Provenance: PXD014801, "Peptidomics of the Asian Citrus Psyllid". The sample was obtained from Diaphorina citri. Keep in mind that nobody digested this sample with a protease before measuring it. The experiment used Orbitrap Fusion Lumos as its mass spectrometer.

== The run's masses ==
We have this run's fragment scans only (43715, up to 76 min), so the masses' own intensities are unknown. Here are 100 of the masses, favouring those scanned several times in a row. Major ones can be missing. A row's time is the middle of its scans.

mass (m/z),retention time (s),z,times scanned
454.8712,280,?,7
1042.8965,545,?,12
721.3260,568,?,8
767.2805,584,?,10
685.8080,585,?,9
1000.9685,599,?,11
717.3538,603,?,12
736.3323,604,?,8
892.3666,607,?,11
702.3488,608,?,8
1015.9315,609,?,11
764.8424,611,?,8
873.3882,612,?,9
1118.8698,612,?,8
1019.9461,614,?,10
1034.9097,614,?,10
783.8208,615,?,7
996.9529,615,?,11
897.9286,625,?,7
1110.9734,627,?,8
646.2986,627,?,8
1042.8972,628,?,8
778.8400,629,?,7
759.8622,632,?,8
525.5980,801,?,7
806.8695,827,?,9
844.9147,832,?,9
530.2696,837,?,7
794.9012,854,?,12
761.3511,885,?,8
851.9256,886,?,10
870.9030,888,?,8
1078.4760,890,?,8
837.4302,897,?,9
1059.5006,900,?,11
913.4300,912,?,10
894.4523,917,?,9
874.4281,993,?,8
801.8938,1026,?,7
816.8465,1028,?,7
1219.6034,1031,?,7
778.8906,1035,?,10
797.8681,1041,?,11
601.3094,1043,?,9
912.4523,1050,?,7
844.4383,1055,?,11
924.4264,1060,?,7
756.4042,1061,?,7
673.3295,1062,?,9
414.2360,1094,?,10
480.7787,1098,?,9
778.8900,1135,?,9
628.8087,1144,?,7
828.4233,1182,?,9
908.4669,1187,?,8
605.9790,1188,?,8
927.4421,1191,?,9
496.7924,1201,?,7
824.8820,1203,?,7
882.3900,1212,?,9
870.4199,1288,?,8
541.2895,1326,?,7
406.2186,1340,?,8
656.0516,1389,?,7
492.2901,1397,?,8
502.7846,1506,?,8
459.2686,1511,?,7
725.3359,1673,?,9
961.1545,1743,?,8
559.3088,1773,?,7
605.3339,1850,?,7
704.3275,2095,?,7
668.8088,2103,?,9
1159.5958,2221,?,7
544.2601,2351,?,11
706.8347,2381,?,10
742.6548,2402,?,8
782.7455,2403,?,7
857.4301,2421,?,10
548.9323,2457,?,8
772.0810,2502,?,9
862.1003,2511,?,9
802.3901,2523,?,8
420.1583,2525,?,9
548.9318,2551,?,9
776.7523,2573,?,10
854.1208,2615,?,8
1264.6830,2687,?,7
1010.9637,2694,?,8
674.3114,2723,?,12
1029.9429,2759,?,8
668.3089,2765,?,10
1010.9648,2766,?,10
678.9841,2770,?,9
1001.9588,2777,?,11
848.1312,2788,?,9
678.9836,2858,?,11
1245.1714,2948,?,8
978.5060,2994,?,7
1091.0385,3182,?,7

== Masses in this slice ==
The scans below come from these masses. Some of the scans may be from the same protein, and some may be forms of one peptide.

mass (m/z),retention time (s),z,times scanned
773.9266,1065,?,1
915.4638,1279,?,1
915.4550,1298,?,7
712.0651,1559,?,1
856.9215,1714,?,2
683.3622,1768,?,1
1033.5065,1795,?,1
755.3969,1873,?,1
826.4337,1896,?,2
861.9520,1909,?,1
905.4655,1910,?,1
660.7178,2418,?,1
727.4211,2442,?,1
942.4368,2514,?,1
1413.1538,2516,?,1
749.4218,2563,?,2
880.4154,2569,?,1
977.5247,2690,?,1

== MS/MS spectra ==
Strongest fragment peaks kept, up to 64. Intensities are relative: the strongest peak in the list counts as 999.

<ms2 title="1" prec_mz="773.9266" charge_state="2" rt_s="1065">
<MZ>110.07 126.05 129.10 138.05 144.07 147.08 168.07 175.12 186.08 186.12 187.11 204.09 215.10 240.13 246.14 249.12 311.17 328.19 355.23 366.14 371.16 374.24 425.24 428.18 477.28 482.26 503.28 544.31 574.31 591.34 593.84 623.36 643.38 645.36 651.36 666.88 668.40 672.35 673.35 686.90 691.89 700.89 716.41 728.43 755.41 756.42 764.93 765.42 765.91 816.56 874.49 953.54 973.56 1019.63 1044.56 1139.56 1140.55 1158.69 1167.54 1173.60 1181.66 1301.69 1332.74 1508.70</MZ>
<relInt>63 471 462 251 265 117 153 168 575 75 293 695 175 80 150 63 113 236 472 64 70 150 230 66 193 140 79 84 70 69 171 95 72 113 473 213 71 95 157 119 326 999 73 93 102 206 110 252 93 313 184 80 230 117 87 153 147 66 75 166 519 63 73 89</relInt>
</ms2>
ID: DVSSGKVTKAAEKVQ, confident
Identified fragments:
y1+ 147.08
internal-GK 186.12
a2+ 187.11
b2+ 215.10
y2+ 246.14
b4-H2O+ 371.16
y3+ 374.24
b5-H2O+ 428.18
y4+ 503.28
y5+ 574.31
y12++ 623.36
y6+ 645.36
b13++ 651.36
y13++ 666.88
b7+ 673.35
b14-H2O++ 691.89
b14++ 700.89
y14++ 716.41
y7-NH3+ 756.42
p-H2O++ 764.93
p-NH3++ 765.42
y8+ 874.49
y9+ 973.56
b11+ 1044.56
y11+ 1158.69
b12+ 1173.60
b13+ 1301.69
y13+ 1332.74

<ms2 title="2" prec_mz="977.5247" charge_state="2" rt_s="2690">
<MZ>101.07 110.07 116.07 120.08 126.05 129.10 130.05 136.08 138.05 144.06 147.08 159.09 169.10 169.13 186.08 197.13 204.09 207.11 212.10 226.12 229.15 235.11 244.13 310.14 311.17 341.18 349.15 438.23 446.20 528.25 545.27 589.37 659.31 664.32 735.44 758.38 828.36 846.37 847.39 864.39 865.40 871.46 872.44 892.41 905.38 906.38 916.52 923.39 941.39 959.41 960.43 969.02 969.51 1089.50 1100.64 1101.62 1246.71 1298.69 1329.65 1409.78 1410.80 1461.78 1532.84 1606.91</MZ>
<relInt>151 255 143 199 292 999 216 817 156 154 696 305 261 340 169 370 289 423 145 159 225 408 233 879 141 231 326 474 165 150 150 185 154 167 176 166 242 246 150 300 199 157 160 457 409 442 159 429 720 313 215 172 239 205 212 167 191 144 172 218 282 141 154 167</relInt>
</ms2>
ID: AYNPVYGNQVLKLALYQ, confident
Identified fragments:
Q immonium 101.07
y1-NH3+ 130.05
Y immonium 136.08
y1+ 147.08
a2+ 207.11
b2+ 235.11
y2+ 310.14
internal-NPV 311.17
b3+ 349.15
b4+ 446.20
b5-NH3+ 528.25
b5+ 545.27
internal-PVYGNQ 659.31
y6+ 735.44
p-NH3++ 969.02
b10-NH3+ 1089.50
y11+ 1246.71
y12+ 1409.78

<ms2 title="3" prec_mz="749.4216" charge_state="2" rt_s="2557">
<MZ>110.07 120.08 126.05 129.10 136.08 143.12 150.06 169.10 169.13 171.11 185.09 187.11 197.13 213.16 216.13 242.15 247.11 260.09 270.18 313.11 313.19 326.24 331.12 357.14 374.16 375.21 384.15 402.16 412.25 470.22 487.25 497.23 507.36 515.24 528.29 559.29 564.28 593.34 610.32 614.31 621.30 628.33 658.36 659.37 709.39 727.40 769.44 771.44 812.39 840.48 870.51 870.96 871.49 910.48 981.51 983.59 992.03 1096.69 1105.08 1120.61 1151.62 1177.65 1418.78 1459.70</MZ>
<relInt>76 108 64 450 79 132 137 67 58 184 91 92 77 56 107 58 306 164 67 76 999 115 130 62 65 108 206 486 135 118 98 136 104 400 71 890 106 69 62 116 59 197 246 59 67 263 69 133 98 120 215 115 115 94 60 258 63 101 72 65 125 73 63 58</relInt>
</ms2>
ID: SGDAAIIVLVPSKPM, confident
Identified fragments:
y1+ 150.06
internal-VP-CO 169.13
internal-PS 185.09
internal-VP 197.13
internal-IV 213.16
internal-SK 216.13
y2+ 247.11
b3+ 260.09
b4-H2O+ 313.11
internal-PSK 313.19
internal-IIV 326.24
b4+ 331.12
a5+ 374.16
y3+ 375.21
b5-H2O+ 384.15
b5+ 402.16
internal-VPSK 412.25
a6+ 487.25
b6-H2O+ 497.23
b6+ 515.24
y5+ 559.29
b7-H2O+ 610.32
b7+ 628.33
y6+ 658.36
b8-H2O+ 709.39
b8+ 727.40
y7+ 771.44
b9+ 840.48
y8+ 870.51
y9+ 983.59

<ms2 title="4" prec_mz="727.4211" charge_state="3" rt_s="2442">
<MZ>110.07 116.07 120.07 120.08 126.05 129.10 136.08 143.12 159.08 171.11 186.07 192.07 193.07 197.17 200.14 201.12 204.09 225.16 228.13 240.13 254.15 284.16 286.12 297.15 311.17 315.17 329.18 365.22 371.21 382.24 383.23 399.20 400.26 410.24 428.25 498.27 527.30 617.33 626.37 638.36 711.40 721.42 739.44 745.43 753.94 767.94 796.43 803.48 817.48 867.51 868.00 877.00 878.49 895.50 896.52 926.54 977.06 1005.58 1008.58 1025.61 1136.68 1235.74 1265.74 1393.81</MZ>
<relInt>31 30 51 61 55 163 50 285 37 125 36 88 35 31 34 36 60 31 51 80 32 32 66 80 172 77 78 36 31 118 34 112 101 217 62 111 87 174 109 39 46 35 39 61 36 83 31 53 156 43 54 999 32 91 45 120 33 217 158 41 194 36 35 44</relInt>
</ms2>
ID: GIGTVPVGRVETGVIKPGMLVT, fairly confident
Identified fragments:
y1+ 120.07
a2+ 143.12
internal-GT 159.08
b2+ 171.11
a3+ 200.14
y2-H2O+ 201.12
b3+ 228.13
internal-PVG 254.15
internal-PGM 286.12
b4-H2O+ 311.17
b4+ 329.18
internal-PGML 399.20
a5+ 400.26
b5-H2O+ 410.24
b5+ 428.25
internal-PGMLV 498.27
y6+ 617.33
internal-PVGRVE 638.36
p-H2O+++ 721.42
y7+ 745.43
y17-H2O++ 868.00
y17++ 877.00
y18++ 926.54
y19++ 977.06
y20++ 1005.58

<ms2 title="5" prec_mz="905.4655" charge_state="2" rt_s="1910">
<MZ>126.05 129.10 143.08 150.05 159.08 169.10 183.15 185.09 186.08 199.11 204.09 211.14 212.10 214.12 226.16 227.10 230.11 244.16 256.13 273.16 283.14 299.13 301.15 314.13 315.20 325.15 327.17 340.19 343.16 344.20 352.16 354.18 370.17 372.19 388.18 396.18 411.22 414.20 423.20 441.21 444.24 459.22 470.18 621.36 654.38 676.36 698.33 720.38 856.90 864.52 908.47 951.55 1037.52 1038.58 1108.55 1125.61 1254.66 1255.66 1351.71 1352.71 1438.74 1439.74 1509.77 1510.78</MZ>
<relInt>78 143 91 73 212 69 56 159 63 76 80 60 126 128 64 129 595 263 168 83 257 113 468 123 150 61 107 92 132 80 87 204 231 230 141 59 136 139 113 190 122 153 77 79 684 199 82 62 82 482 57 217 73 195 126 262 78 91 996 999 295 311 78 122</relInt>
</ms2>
ID: SAAAASPESSSPLPIEAPK, confident
Identified fragments:
y1-H2O+ 129.10
internal-AA 143.08
b2+ 159.08
internal-AP 169.10
internal-PL-CO 183.15
internal-SP 185.09
internal-PE-CO 199.11
internal-PL 211.14
b3-H2O+ 212.10
internal-AAA 214.12
y2-H2O+ 226.16
internal-PE 227.10
b3+ 230.11
y2+ 244.16
internal-ASP 256.13
a4+ 273.16
b4-H2O+ 283.14
b4+ 301.15
internal-SPE 314.13
y3+ 315.20
internal-AASP 327.17
internal-PIE 340.19
a5+ 344.20
b5-H2O+ 354.18
b5+ 372.19
internal-PIEA 411.22
b6-H2O+ 441.21
y4+ 444.24
b6+ 459.22
internal-PLPIEA 621.36
y6+ 654.38
y13++ 676.36
y8+ 864.52
y9+ 951.55
y10+ 1038.58
y11+ 1125.61
y12+ 1254.66
y12+ isotope 1255.66
y13+ 1351.71
y13+ isotope 1352.71
y14+ 1438.74
y14+ isotope 1439.74
y15+ 1509.77
y15+ isotope 1510.78

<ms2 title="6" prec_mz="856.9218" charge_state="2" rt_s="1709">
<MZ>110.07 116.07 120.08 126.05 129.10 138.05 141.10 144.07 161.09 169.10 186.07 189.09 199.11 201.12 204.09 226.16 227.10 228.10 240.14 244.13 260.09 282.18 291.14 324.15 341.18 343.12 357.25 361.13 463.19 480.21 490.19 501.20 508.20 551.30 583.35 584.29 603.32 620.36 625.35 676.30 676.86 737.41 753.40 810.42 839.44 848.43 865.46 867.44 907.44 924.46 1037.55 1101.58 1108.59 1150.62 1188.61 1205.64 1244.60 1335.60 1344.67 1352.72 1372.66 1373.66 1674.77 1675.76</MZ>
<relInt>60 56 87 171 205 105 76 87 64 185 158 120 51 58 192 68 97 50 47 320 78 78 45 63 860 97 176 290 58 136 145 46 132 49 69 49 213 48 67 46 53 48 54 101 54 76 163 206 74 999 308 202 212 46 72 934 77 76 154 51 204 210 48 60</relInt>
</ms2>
ID: TSGDFPALGGGQRQPPQ, confident
Identified fragments:
F immonium 120.08
internal-PA-CO 141.10
a2+ 161.09
internal-PA 169.10
b2+ 189.09
y2-NH3+ 227.10
b3-H2O+ 228.10
y2+ 244.13
internal-SGD 260.09
internal-PAL 282.18
y3-NH3+ 324.15
y3+ 341.18
b4-H2O+ 343.12
b4+ 361.13
a5+ 480.21
b5-H2O+ 490.19
b5+ 508.20
y12++ 603.32
b7+ 676.30
y13++ 676.86
y6+ 753.40
y7+ 810.42
y8+ 867.44
y9-NH3+ 907.44
y9+ 924.46
y10+ 1037.55
y11+ 1108.59
y12-NH3+ 1188.61
y12+ 1205.64
b13+ 1244.60
a14+ 1344.67
y13+ 1352.72
b14+ 1372.66
b14+ isotope 1373.66

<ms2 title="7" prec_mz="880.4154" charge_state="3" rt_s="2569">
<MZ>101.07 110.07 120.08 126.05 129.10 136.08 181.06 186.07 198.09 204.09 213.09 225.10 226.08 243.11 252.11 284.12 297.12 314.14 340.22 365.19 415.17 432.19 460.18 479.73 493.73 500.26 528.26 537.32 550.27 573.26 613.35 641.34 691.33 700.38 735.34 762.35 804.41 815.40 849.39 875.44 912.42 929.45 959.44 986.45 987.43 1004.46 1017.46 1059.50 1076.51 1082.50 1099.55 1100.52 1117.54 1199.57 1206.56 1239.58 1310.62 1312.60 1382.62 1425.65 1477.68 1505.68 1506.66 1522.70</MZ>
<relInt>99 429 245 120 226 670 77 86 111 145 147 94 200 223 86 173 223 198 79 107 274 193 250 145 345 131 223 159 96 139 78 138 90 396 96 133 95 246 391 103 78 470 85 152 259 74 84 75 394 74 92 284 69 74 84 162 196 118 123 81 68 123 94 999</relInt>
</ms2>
ID: QNAYLYNHIPDAYFNDYSRYL-(amid), confident
Identified fragments:
a1+ 101.07
H immonium 110.07
F immonium 120.08
Y immonium 136.08
internal-PD 213.09
b2-H2O+ 225.10
b2-NH3+ 226.08
b2+ 243.11
internal-NH 252.11
internal-PDA 284.12
b3-NH3+ 297.12
b3+ 314.14
internal-YNH 415.17
b4-NH3+ 460.18
b8-H2O++ 493.73
internal-LYNH 528.26
y4+ 537.32
b9-H2O++ 550.27
b5-NH3+ 573.26
y5+ 700.38
b6-H2O+ 735.34
y6+ 815.40
b7-H2O+ 849.39
y7-NH3+ 912.42
y7+ 929.45
b8-H2O+ 986.45
b8-NH3+ 987.43
b8+ 1004.46
y8+ 1076.51
b9-NH3+ 1100.52
b9+ 1117.54
y9+ 1239.58
y10+ 1310.62
b11-NH3+ 1312.60
y11+ 1425.65
y12-NH3+ 1505.68
y12+ 1522.70

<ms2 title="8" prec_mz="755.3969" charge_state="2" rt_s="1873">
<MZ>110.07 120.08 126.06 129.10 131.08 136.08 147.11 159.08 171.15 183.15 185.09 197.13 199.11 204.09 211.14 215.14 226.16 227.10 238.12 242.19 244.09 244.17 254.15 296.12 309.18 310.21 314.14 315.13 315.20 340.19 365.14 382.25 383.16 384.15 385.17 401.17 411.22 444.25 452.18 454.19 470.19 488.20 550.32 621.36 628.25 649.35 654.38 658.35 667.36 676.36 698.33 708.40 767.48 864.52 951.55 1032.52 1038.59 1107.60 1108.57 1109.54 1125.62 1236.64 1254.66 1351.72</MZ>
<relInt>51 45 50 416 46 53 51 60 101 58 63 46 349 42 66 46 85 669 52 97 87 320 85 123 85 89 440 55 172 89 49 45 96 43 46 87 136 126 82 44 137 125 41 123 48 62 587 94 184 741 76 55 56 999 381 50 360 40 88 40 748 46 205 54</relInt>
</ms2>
Relative to scan 5, the neutral mass is about 300.14 Da lighter. Shared peaks include that scan's y6+, y8+, y9+, y10+, y11+, y12+, y13+ and y13++. Shifted by that mass: that scan's b6+ to 159.08 (b2+ here).
ID: ASPESSSPLPIEAPK, confident
Identified fragments:
y1-H2O+ 129.10
a2+ 131.08
y1+ 147.11
b2+ 159.08
internal-PL-CO 183.15
internal-SP 185.09
internal-PE-CO 199.11
internal-PL 211.14
y2-H2O+ 226.16
internal-PE 227.10
b3-H2O+ 238.12
y2+ 244.17
internal-SPE-H2O 296.12
internal-SPE 314.14
y3+ 315.20
internal-PIE 340.19
b4+ 385.17
internal-SPES 401.17
internal-PIEA 411.22
y4+ 444.25
b5-H2O+ 454.19
internal-PESSS 488.20
internal-PLPIE 550.32
internal-PLPIEA 621.36
y6+ 654.38
y13-H2O++ 667.36
y13++ 676.36
y8+ 864.52
y9+ 951.55
y10+ 1038.59
y11+ 1125.62
y12-H2O+ 1236.64
y12+ 1254.66
y13+ 1351.72

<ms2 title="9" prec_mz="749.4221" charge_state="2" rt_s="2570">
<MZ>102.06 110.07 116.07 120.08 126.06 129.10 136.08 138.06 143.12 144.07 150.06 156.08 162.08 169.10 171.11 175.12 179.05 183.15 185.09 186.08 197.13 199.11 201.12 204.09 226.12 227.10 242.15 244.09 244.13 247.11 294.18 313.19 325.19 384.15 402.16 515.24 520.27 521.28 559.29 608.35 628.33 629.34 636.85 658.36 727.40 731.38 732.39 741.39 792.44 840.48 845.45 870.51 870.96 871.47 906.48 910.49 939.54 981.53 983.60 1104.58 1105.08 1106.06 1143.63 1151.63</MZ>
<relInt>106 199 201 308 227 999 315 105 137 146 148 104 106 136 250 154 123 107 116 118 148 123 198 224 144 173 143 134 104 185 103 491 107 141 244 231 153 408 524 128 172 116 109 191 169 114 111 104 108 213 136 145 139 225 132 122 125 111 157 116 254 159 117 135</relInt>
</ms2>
The same precursor as scan 3 and at about the same time. Recurring here: that scan's b8+, b9+, y1+, y2+, y5+, y6+, y8+ and y9+.
ID: SGDAAIIVLVPSKPM, confident
Identified fragments:
y1+ 150.06
internal-GDA 244.09
y2+ 247.11
internal-PSK 313.19
b5-H2O+ 384.15
b5+ 402.16
b6+ 515.24
y5+ 559.29
b7+ 628.33
y6+ 658.36
b8+ 727.40
b9+ 840.48
y8+ 870.51
b10+ 939.54
y9+ 983.60

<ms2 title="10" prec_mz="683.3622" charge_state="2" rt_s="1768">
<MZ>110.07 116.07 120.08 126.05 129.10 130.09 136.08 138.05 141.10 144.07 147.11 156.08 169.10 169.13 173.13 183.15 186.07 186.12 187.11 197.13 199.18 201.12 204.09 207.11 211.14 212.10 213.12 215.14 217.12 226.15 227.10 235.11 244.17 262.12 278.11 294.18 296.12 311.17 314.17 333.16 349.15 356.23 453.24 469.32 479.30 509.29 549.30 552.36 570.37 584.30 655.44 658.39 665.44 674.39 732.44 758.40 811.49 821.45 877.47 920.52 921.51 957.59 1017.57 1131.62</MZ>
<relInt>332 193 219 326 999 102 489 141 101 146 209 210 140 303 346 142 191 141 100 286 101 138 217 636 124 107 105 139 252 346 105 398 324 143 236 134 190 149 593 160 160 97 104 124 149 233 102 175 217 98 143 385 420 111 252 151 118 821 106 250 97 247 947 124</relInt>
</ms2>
Against scan 2, this peptide measures about 588.33 Da lighter. The peaks in common include that scan's b2+ and b3+. Shifted by that mass: scan 2's y6+ to 147.11 (y1+ here), y11+ to 658.39 (y6+ here), y12+ to 821.45 (y7+ here).
ID: AYNPVYGNQVLK, confident
Identified fragments:
y1-H2O+ 129.10
y1-NH3+ 130.09
Y immonium 136.08
y1+ 147.11
a2+ 207.11
b2+ 235.11
internal-NPV 311.17
b3+ 349.15
y9++ 509.29
y6+ 658.39
y7+ 821.45
y8+ 920.52
y9+ 1017.57
y10+ 1131.62

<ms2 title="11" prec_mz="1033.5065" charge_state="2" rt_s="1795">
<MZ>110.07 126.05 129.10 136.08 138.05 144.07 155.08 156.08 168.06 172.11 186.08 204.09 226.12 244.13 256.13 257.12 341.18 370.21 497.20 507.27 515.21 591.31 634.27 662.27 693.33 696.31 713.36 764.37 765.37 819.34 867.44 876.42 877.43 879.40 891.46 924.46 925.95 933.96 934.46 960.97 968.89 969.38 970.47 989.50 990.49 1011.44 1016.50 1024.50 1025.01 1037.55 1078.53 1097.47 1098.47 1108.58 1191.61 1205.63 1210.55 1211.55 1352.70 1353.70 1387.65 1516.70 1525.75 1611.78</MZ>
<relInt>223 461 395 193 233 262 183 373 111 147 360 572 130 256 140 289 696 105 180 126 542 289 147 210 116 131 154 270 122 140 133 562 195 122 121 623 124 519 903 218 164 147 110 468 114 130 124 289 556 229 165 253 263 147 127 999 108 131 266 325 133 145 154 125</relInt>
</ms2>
Against scan 6, this peptide measures about 353.17 Da heavier. Shared peaks include that scan's y2+, y3+, y8+, y9+, y10+, y11+, y12+ and y13+.
ID: QAPGTSGDFPALGGGQRQPPQ, confident
Identified fragments:
a2+ 172.11
y2-H2O+ 226.12
y2+ 244.13
internal-PGT 256.13
y3+ 341.18
internal-PGTSGD 515.21
y8+ 867.44
y18-H2O++ 876.42
y9+ 924.46
y19++ 933.96
y19++ isotope 934.46
b11-H2O+ 1011.44
p-H2O++ 1024.50
p-H2O++ isotope 1025.01
y10+ 1037.55
y11+ 1108.58
y12+ 1205.63
y13+ 1352.70
y13+ isotope 1353.70
y16+ 1611.78

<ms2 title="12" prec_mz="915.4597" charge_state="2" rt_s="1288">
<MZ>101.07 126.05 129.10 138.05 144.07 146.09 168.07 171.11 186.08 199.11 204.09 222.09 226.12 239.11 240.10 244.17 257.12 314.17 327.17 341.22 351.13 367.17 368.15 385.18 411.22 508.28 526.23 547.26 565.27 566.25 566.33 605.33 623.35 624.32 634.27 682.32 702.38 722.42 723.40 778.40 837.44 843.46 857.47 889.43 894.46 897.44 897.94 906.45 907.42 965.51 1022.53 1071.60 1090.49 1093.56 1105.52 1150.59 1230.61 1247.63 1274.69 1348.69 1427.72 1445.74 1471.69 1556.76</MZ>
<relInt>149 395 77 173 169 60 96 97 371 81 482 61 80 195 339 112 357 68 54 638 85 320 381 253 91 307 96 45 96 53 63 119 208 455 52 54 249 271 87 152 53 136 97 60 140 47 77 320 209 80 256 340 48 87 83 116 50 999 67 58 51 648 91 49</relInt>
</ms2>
ID: QQQPTPGAGAGDVGPQPPK, confident
Identified fragments:
a1+ 101.07
y1-H2O+ 129.10
internal-PT-CO 171.11
internal-PT 199.11
internal-QP 226.12
b2-H2O+ 239.11
b2-NH3+ 240.10
y2+ 244.17
b2+ 257.12
internal-QPT 327.17
y3+ 341.22
b3-H2O+ 367.17
b3-NH3+ 368.15
b3+ 385.18
b5-H2O+ 565.27
b5-NH3+ 566.25
y5+ 566.33
y6+ 623.35
y14++ 624.32
y7+ 722.42
y17-H2O++ 778.40
y8+ 837.44
y9+ 894.46
p-H2O++ 906.45
y10+ 965.51
y11+ 1022.53
b12-H2O+ 1090.49
y12+ 1093.56
y13+ 1150.59
y14-NH3+ 1230.61
y14+ 1247.63
y15+ 1348.69
y16-H2O+ 1427.72
y16+ 1445.74
b16-H2O+ 1471.69
y17-NH3+ 1556.76

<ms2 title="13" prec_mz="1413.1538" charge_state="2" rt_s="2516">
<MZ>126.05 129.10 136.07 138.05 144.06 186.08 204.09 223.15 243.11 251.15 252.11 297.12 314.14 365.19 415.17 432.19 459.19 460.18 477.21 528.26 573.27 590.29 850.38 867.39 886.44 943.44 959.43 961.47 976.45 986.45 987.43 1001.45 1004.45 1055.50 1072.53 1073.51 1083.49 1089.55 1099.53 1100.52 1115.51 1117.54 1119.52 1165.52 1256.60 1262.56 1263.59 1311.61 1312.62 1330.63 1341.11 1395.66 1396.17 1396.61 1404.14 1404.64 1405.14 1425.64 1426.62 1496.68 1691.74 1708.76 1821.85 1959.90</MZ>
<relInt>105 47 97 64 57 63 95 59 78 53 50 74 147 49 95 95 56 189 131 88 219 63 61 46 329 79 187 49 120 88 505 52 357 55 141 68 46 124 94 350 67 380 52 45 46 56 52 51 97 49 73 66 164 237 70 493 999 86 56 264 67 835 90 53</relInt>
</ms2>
Against scan 7, the neutral mass is about 186.07 Da heavier. Recurring here: that scan's b2+, b3+, b8+ and b9+. Shifted by that mass: that scan's y5+ to 886.44 (y7+ here), y6+ to 1001.45 (y8+ here), y7+ to 1115.51 (y9+ here), y8+ to 1262.56 (y10+ here), y9+ to 1425.64 (y11+ here).
ID: QNAYLYNHIPDAYFNDYSRYLGQ, confident
Identified fragments:
Y immonium 136.07
internal-HI-CO 223.15
b2+ 243.11
internal-HI 251.15
internal-NH 252.11
b3-NH3+ 297.12
b3+ 314.14
internal-YNH 415.17
b4-H2O+ 459.19
b4-NH3+ 460.18
b4+ 477.21
b5-NH3+ 573.27
b5+ 590.29
b7-NH3+ 850.38
b7+ 867.39
y7+ 886.44
b8-H2O+ 986.45
b8-NH3+ 987.43
y8+ 1001.45
b8+ 1004.45
b9-H2O+ 1099.53
b9-NH3+ 1100.52
y9+ 1115.51
b9+ 1117.54
y10+ 1262.56
b21++ 1311.61
p-H2O++ 1404.14
p-NH3++ 1404.64
p-NH3++ isotope 1405.14
y11+ 1425.64
y12+ 1496.68
y14-NH3+ 1691.74
y14+ 1708.76
y15+ 1821.85

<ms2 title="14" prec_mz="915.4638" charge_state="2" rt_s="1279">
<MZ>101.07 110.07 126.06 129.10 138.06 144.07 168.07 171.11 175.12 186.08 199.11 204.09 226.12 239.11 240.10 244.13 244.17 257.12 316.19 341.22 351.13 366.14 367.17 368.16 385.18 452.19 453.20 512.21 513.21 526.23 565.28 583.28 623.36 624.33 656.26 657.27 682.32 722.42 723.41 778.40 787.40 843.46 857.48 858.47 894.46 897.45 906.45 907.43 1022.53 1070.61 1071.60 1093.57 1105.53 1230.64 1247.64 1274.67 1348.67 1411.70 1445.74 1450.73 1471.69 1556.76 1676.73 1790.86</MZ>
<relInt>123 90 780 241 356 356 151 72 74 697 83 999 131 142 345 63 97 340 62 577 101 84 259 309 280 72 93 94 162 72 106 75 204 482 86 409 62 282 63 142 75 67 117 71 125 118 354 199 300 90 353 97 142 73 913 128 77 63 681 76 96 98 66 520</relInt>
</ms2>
Same precursor as scan 12 and at about the same time. The peaks in common include that scan's y7+, y9+, y11+, y12+, y14+, y14++, y15+ and y16+.
ID: QQQPTPGAGAGDVGPQPPK, confident
Identified fragments:
a1+ 101.07
y1-H2O+ 129.10
internal-PT-CO 171.11
internal-PT 199.11
internal-QP 226.12
b2-H2O+ 239.11
b2-NH3+ 240.10
y2+ 244.17
b2+ 257.12
y3+ 341.22
b3-H2O+ 367.17
b3-NH3+ 368.16
b3+ 385.18
b5-H2O+ 565.28
b5+ 583.28
y6+ 623.36
y14++ 624.33
y7+ 722.42
y17-H2O++ 778.40
y17++ 787.40
y9+ 894.46
p-H2O++ 906.45
y11+ 1022.53
y12+ 1093.57
y14+ 1247.64
y15+ 1348.67
y16+ 1445.74
b16-H2O+ 1471.69
y17-NH3+ 1556.76

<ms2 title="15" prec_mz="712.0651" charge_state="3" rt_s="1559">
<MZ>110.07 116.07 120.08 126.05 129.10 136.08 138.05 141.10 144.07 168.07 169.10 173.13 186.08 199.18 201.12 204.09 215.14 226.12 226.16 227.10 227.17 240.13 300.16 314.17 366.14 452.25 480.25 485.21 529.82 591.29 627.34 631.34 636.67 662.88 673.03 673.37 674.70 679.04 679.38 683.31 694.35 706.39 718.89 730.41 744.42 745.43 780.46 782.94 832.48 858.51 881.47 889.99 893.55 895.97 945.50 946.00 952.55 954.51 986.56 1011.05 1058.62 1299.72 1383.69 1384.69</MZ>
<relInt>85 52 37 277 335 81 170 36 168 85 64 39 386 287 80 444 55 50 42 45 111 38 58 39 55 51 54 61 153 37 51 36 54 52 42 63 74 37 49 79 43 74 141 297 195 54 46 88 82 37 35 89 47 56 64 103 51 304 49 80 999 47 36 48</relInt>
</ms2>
ID: LLEDVKHAELNKPRMNKV, confident
Identified fragments:
H immonium 110.07
a2+ 199.18
b2+ 227.17
internal-AEL 314.17
internal-PRMNK 627.34
y16+++ 636.67
p-NH3+++ 706.39
y12++ 718.89
y6+ 744.42
y13++ 782.94
y14++ 832.48
y15-NH3++ 881.47
y15++ 889.99
y16-H2O++ 945.50
y16-NH3++ 946.00
y16++ 954.51
y8+ 986.56
y17++ 1011.05
y11+ 1299.72

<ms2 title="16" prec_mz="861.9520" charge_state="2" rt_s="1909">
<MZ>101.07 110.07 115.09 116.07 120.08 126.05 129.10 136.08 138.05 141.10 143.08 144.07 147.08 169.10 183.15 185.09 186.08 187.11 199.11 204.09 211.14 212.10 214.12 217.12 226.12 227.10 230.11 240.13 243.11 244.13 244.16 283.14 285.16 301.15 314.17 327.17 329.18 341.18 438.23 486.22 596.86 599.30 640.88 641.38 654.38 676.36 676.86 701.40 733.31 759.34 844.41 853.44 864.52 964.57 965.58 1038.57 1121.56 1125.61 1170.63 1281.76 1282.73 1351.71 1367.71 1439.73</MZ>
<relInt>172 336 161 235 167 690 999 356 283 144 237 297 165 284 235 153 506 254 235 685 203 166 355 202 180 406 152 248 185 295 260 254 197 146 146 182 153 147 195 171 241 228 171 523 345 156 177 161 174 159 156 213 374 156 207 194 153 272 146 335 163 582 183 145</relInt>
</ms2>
Against scan 5, the neutral mass is about 87.03 Da lighter. The peaks in common include scan 5's y2+, y6+, y8+, y10+, y11+, y13+ and y13++. Shifted by that mass: scan 5's b3+ to 143.08 (b2+ here), b4+ to 214.12 (b3+ here), b5+ to 285.16 (b4+ here).
ID: AAAASPESSSPLPIEAPK, confident
Identified fragments:
a2+ 115.09
y1-H2O+ 129.10
b2+ 143.08
internal-AAS-H2O 212.10
b3+ 214.12
internal-AAS 230.11
y2+ 244.16
b4+ 285.16
internal-AAAS 301.15
internal-IEA 314.17
internal-AASP 327.17
y6+ 654.38
y13++ 676.36
y13++ isotope 676.86
p-NH3++ 853.44
y8+ 864.52
y10+ 1038.57
y11+ 1125.61
y13+ 1351.71

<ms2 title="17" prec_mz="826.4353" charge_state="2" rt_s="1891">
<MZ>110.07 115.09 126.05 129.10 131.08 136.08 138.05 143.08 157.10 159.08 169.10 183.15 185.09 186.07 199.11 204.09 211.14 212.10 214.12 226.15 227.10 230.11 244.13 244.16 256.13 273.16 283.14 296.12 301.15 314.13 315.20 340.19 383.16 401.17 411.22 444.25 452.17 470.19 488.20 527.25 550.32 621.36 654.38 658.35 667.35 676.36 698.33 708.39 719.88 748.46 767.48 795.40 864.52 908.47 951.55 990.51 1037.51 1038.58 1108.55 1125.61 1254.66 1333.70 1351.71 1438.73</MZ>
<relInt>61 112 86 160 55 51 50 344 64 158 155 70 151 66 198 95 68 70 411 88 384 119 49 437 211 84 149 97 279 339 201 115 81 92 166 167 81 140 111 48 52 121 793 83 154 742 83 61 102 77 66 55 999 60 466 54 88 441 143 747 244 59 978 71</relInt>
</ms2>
Compared with scan 16, this peptide measures about 71.03 Da lighter. Shared peaks include scan 16's b3+, y2+, y6+, y8+, y10+, y11+, y13+ and y13++.
ID: AAASPESSSPLPIEAPK, confident
Identified fragments:
a2+ 115.09
y1-H2O+ 129.10
internal-AS-CO 131.08
b2+ 143.08
internal-SP-CO 157.10
internal-AS 159.08
internal-AP 169.10
internal-PL-CO 183.15
internal-SP 185.09
internal-PE-CO 199.11
internal-PL 211.14
internal-AAS-H2O 212.10
b3+ 214.12
y2-H2O+ 226.15
internal-PE 227.10
internal-AAS 230.11
y2+ 244.16
internal-ASP 256.13
a4+ 273.16
b4-H2O+ 283.14
internal-SPE-H2O 296.12
b4+ 301.15
internal-SPE 314.13
y3+ 315.20
internal-PIE 340.19
internal-SPES 401.17
internal-PIEA 411.22
y4+ 444.25
internal-PESSS 488.20
b6+ 527.25
internal-PLPIE 550.32
internal-PLPIEA 621.36
y6+ 654.38
y13-H2O++ 667.35
y13++ 676.36
y14++ 719.88
y8+ 864.52
y9+ 951.55
y10+ 1038.58
y11+ 1125.61
y12+ 1254.66
y13-H2O+ 1333.70
y13+ 1351.71
y14+ 1438.73

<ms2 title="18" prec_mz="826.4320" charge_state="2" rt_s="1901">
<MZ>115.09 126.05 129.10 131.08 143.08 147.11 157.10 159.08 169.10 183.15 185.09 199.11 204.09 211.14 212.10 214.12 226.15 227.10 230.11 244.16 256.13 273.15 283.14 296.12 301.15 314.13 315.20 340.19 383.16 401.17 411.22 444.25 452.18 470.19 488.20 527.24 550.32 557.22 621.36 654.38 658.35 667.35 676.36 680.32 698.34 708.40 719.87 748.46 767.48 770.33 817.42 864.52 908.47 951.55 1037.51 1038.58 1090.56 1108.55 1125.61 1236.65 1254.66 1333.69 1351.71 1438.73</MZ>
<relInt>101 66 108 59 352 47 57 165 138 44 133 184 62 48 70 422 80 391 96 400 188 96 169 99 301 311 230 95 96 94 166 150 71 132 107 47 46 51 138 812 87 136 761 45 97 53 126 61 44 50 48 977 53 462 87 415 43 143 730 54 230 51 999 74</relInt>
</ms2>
Same precursor as scan 17 and at about the same time. Recurring here: scan 17's y9+, y10+, y11+, y12+, y13+, y13++, y14+ and y14++.
ID: AAASPESSSPLPIEAPK, confident
Identified fragments:
a2+ 115.09
y1-H2O+ 129.10
internal-AS-CO 131.08
b2+ 143.08
y1+ 147.11
internal-SP-CO 157.10
internal-AS 159.08
internal-AP 169.10
internal-PL-CO 183.15
internal-SP 185.09
internal-PE-CO 199.11
internal-PL 211.14
internal-AAS-H2O 212.10
b3+ 214.12
y2-H2O+ 226.15
internal-PE 227.10
internal-AAS 230.11
y2+ 244.16
internal-ASP 256.13
a4+ 273.15
b4-H2O+ 283.14
internal-SPE-H2O 296.12
b4+ 301.15
internal-SPE 314.13
y3+ 315.20
internal-PIE 340.19
internal-SPES 401.17
internal-PIEA 411.22
y4+ 444.25
internal-PESSS 488.20
b6+ 527.24
internal-PLPIE 550.32
internal-PLPIEA 621.36
y6+ 654.38
y13-H2O++ 667.35
y13++ 676.36
y14++ 719.87
b9-H2O+ 770.33
p-H2O++ 817.42
y8+ 864.52
y9+ 951.55
y10+ 1038.58
y11+ 1125.61
y12-H2O+ 1236.65
y12+ 1254.66
y13-H2O+ 1333.69
y13+ 1351.71
y14+ 1438.73

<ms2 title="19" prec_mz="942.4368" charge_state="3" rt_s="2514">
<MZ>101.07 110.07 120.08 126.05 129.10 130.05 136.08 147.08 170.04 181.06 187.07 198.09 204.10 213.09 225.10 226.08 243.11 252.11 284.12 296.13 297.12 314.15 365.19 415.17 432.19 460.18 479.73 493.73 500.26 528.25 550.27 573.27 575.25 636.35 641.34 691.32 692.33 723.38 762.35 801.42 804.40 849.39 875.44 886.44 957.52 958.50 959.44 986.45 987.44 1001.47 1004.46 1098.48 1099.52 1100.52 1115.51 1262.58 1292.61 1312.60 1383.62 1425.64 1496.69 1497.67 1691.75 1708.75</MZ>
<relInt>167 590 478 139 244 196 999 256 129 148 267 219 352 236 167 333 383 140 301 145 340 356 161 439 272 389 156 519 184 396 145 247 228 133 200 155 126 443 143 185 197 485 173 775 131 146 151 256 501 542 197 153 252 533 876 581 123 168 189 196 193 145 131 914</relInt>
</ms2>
The same neutral mass as scan 13, at another charge and at about the same time. The peaks in common include that scan's b8+, y7+, y8+, y9+, y10+, y11+, y12+ and y14+.
ID: QNAYLYNHIPDAYFNDYSRYLGQ, confident
Identified fragments:
a1+ 101.07
H immonium 110.07
F immonium 120.08
y1-NH3+ 130.05
Y immonium 136.08
y1+ 147.08
y2-NH3+ 187.07
y2+ 204.10
internal-PD 213.09
b2-H2O+ 225.10
b2-NH3+ 226.08
b2+ 243.11
internal-NH 252.11
internal-PDA 284.12
b3-H2O+ 296.13
b3-NH3+ 297.12
b3+ 314.15
internal-NHI 365.19
internal-YNH 415.17
b4-NH3+ 460.18
b8-H2O++ 493.73
internal-LYNH 528.25
b9-H2O++ 550.27
b5-NH3+ 573.27
y6+ 723.38
b7-H2O+ 849.39
y7+ 886.44
b8-H2O+ 986.45
b8-NH3+ 987.44
y8+ 1001.47
b8+ 1004.46
y9-NH3+ 1098.48
b9-NH3+ 1100.52
y9+ 1115.51
y10+ 1262.58
b11-NH3+ 1312.60
b12-NH3+ 1383.62
y11+ 1425.64
y12+ 1496.69
y14+ 1708.75

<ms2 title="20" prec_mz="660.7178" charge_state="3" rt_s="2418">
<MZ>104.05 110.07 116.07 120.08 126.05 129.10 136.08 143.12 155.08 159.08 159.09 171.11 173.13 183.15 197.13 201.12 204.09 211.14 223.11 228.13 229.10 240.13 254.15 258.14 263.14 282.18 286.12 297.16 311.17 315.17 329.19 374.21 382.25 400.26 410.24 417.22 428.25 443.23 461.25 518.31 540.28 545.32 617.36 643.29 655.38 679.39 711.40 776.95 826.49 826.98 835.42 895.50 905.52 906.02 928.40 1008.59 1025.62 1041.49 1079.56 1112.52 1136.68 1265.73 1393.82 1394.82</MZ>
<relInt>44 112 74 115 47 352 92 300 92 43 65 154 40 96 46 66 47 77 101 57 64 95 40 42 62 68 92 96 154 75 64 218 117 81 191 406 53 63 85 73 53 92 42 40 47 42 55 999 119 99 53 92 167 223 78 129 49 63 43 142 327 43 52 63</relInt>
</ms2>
Relative to scan 4, this peptide measures about 200.11 Da lighter. The peaks in common include that scan's b2+, b3+, b4+ and b5+. Moved by the same mass, divided by the ion's charge: that scan's y6+ to 417.22 (y4+ here), y7+ to 545.32 (y5+ here), y17++ to 776.95 (y15++ here), y18++ to 826.49 (y16++ here), y20++ to 905.52 (y18++ here).
ID: GIGTVPVGRVETGVIKPGML, fairly confident
Identified fragments:
M immonium 104.05
a2+ 143.12
b2+ 171.11
b3+ 228.13
internal-GTV-H2O 240.13
internal-PVG 254.15
internal-GTV 258.14
y2+ 263.14
internal-PGM 286.12
b4-H2O+ 311.17
b4+ 329.19
a5+ 400.26
b5-H2O+ 410.24
y4+ 417.22
b5+ 428.25
y5+ 545.32
y15++ 776.95
y16++ 826.49
y18++ 905.52
y18++ isotope 906.02

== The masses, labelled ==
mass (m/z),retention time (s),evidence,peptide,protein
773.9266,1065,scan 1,DVSSGKVTKAAEKVQ,Elongation factor 1-alpha (A0A1S3DCE5)
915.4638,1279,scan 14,QQQPTPGAGAGDVGPQPPK,"Glutenin, high molecular weight subunit PW212 (A0A1S4ELP8)"
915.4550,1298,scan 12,QQQPTPGAGAGDVGPQPPK,"Glutenin, high molecular weight subunit PW212 (A0A1S4ELP8)"
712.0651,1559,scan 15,LLEDVKHAELNKPRMNKV,Prohormone-2-like (A0A3Q0IS93)
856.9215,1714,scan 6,TSGDFPALGGGQRQPPQ,"Glutenin, high molecular weight subunit PW212 (A0A1S4ELP8)"
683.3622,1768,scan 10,AYNPVYGNQVLK,RNA-binding protein Musashi homolog Rbp6-like isoform X1 (A0A1S4EF13)
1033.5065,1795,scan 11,QAPGTSGDFPALGGGQRQPPQ,"Glutenin, high molecular weight subunit PW212 (A0A1S4ELP8)"
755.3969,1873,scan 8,ASPESSSPLPIEAPK,Cytochrome c oxidase copper chaperone (A0A1S3DCX4)
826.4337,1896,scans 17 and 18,AAASPESSSPLPIEAPK,Cytochrome c oxidase copper chaperone (A0A1S3DCX4)
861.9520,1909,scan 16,AAAASPESSSPLPIEAPK,Cytochrome c oxidase copper chaperone (A0A1S3DCX4)
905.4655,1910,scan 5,SAAAASPESSSPLPIEAPK,Cytochrome c oxidase copper chaperone (A0A1S3DCX4)
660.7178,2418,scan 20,GIGTVPVGRVETGVIKPGML,Elongation factor 1-alpha (A0A1S3DCE5)
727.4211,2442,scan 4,GIGTVPVGRVETGVIKPGMLVT,Elongation factor 1-alpha (A0A1S3DCE5)
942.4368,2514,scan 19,QNAYLYNHIPDAYFNDYSRYLGQ,Prohormone-2-like (A0A3Q0IS93)
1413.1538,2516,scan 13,QNAYLYNHIPDAYFNDYSRYLGQ,Prohormone-2-like (A0A3Q0IS93)
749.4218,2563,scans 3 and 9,SGDAAIIVLVPSKPM,Elongation factor 1-alpha (A0A1S3DCE5)
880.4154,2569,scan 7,QNAYLYNHIPDAYFNDYSRYL-(amid),Prohormone-2-like (A0A3Q0IS93)
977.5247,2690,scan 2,AYNPVYGNQVLKLALYQ,RNA-binding protein Musashi homolog Rbp6-like isoform X1 (A0A1S4EF13)

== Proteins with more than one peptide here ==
- Scans 1, 3, 4, 9 and 20: 4 peptides of Elongation factor 1-alpha (LOC103514985, A0A1S3DCE5). These scans cover residues 258-279, 396-410 and 445-459 of its 462 residues.
- Scans 2 and 10: 2 peptides of RNA-binding protein Musashi homolog Rbp6-like isoform X1 (LOC103512347, A0A1S4EF13). These scans cover residues 124-140 of its 140 residues.
- Scans 5, 8, 16, 17 and 18: 4 peptides of Cytochrome c oxidase copper chaperone (LOC103516234, A0A1S3DCX4). These scans cover residues 5-23 of its 78 residues.
- Scans 6, 11, 12 and 14: 3 peptides of Glutenin, high molecular weight subunit PW212 (LOC108253505, A0A1S4ELP8). These scans cover residues 31-51 and 118-136 of its 189 residues.
- Scans 7, 13, 15 and 19: 3 peptides of Prohormone-2-like (LOC103508851, A0A3Q0IS93). These scans cover residues 23-40 and 109-131 of its 292 residues.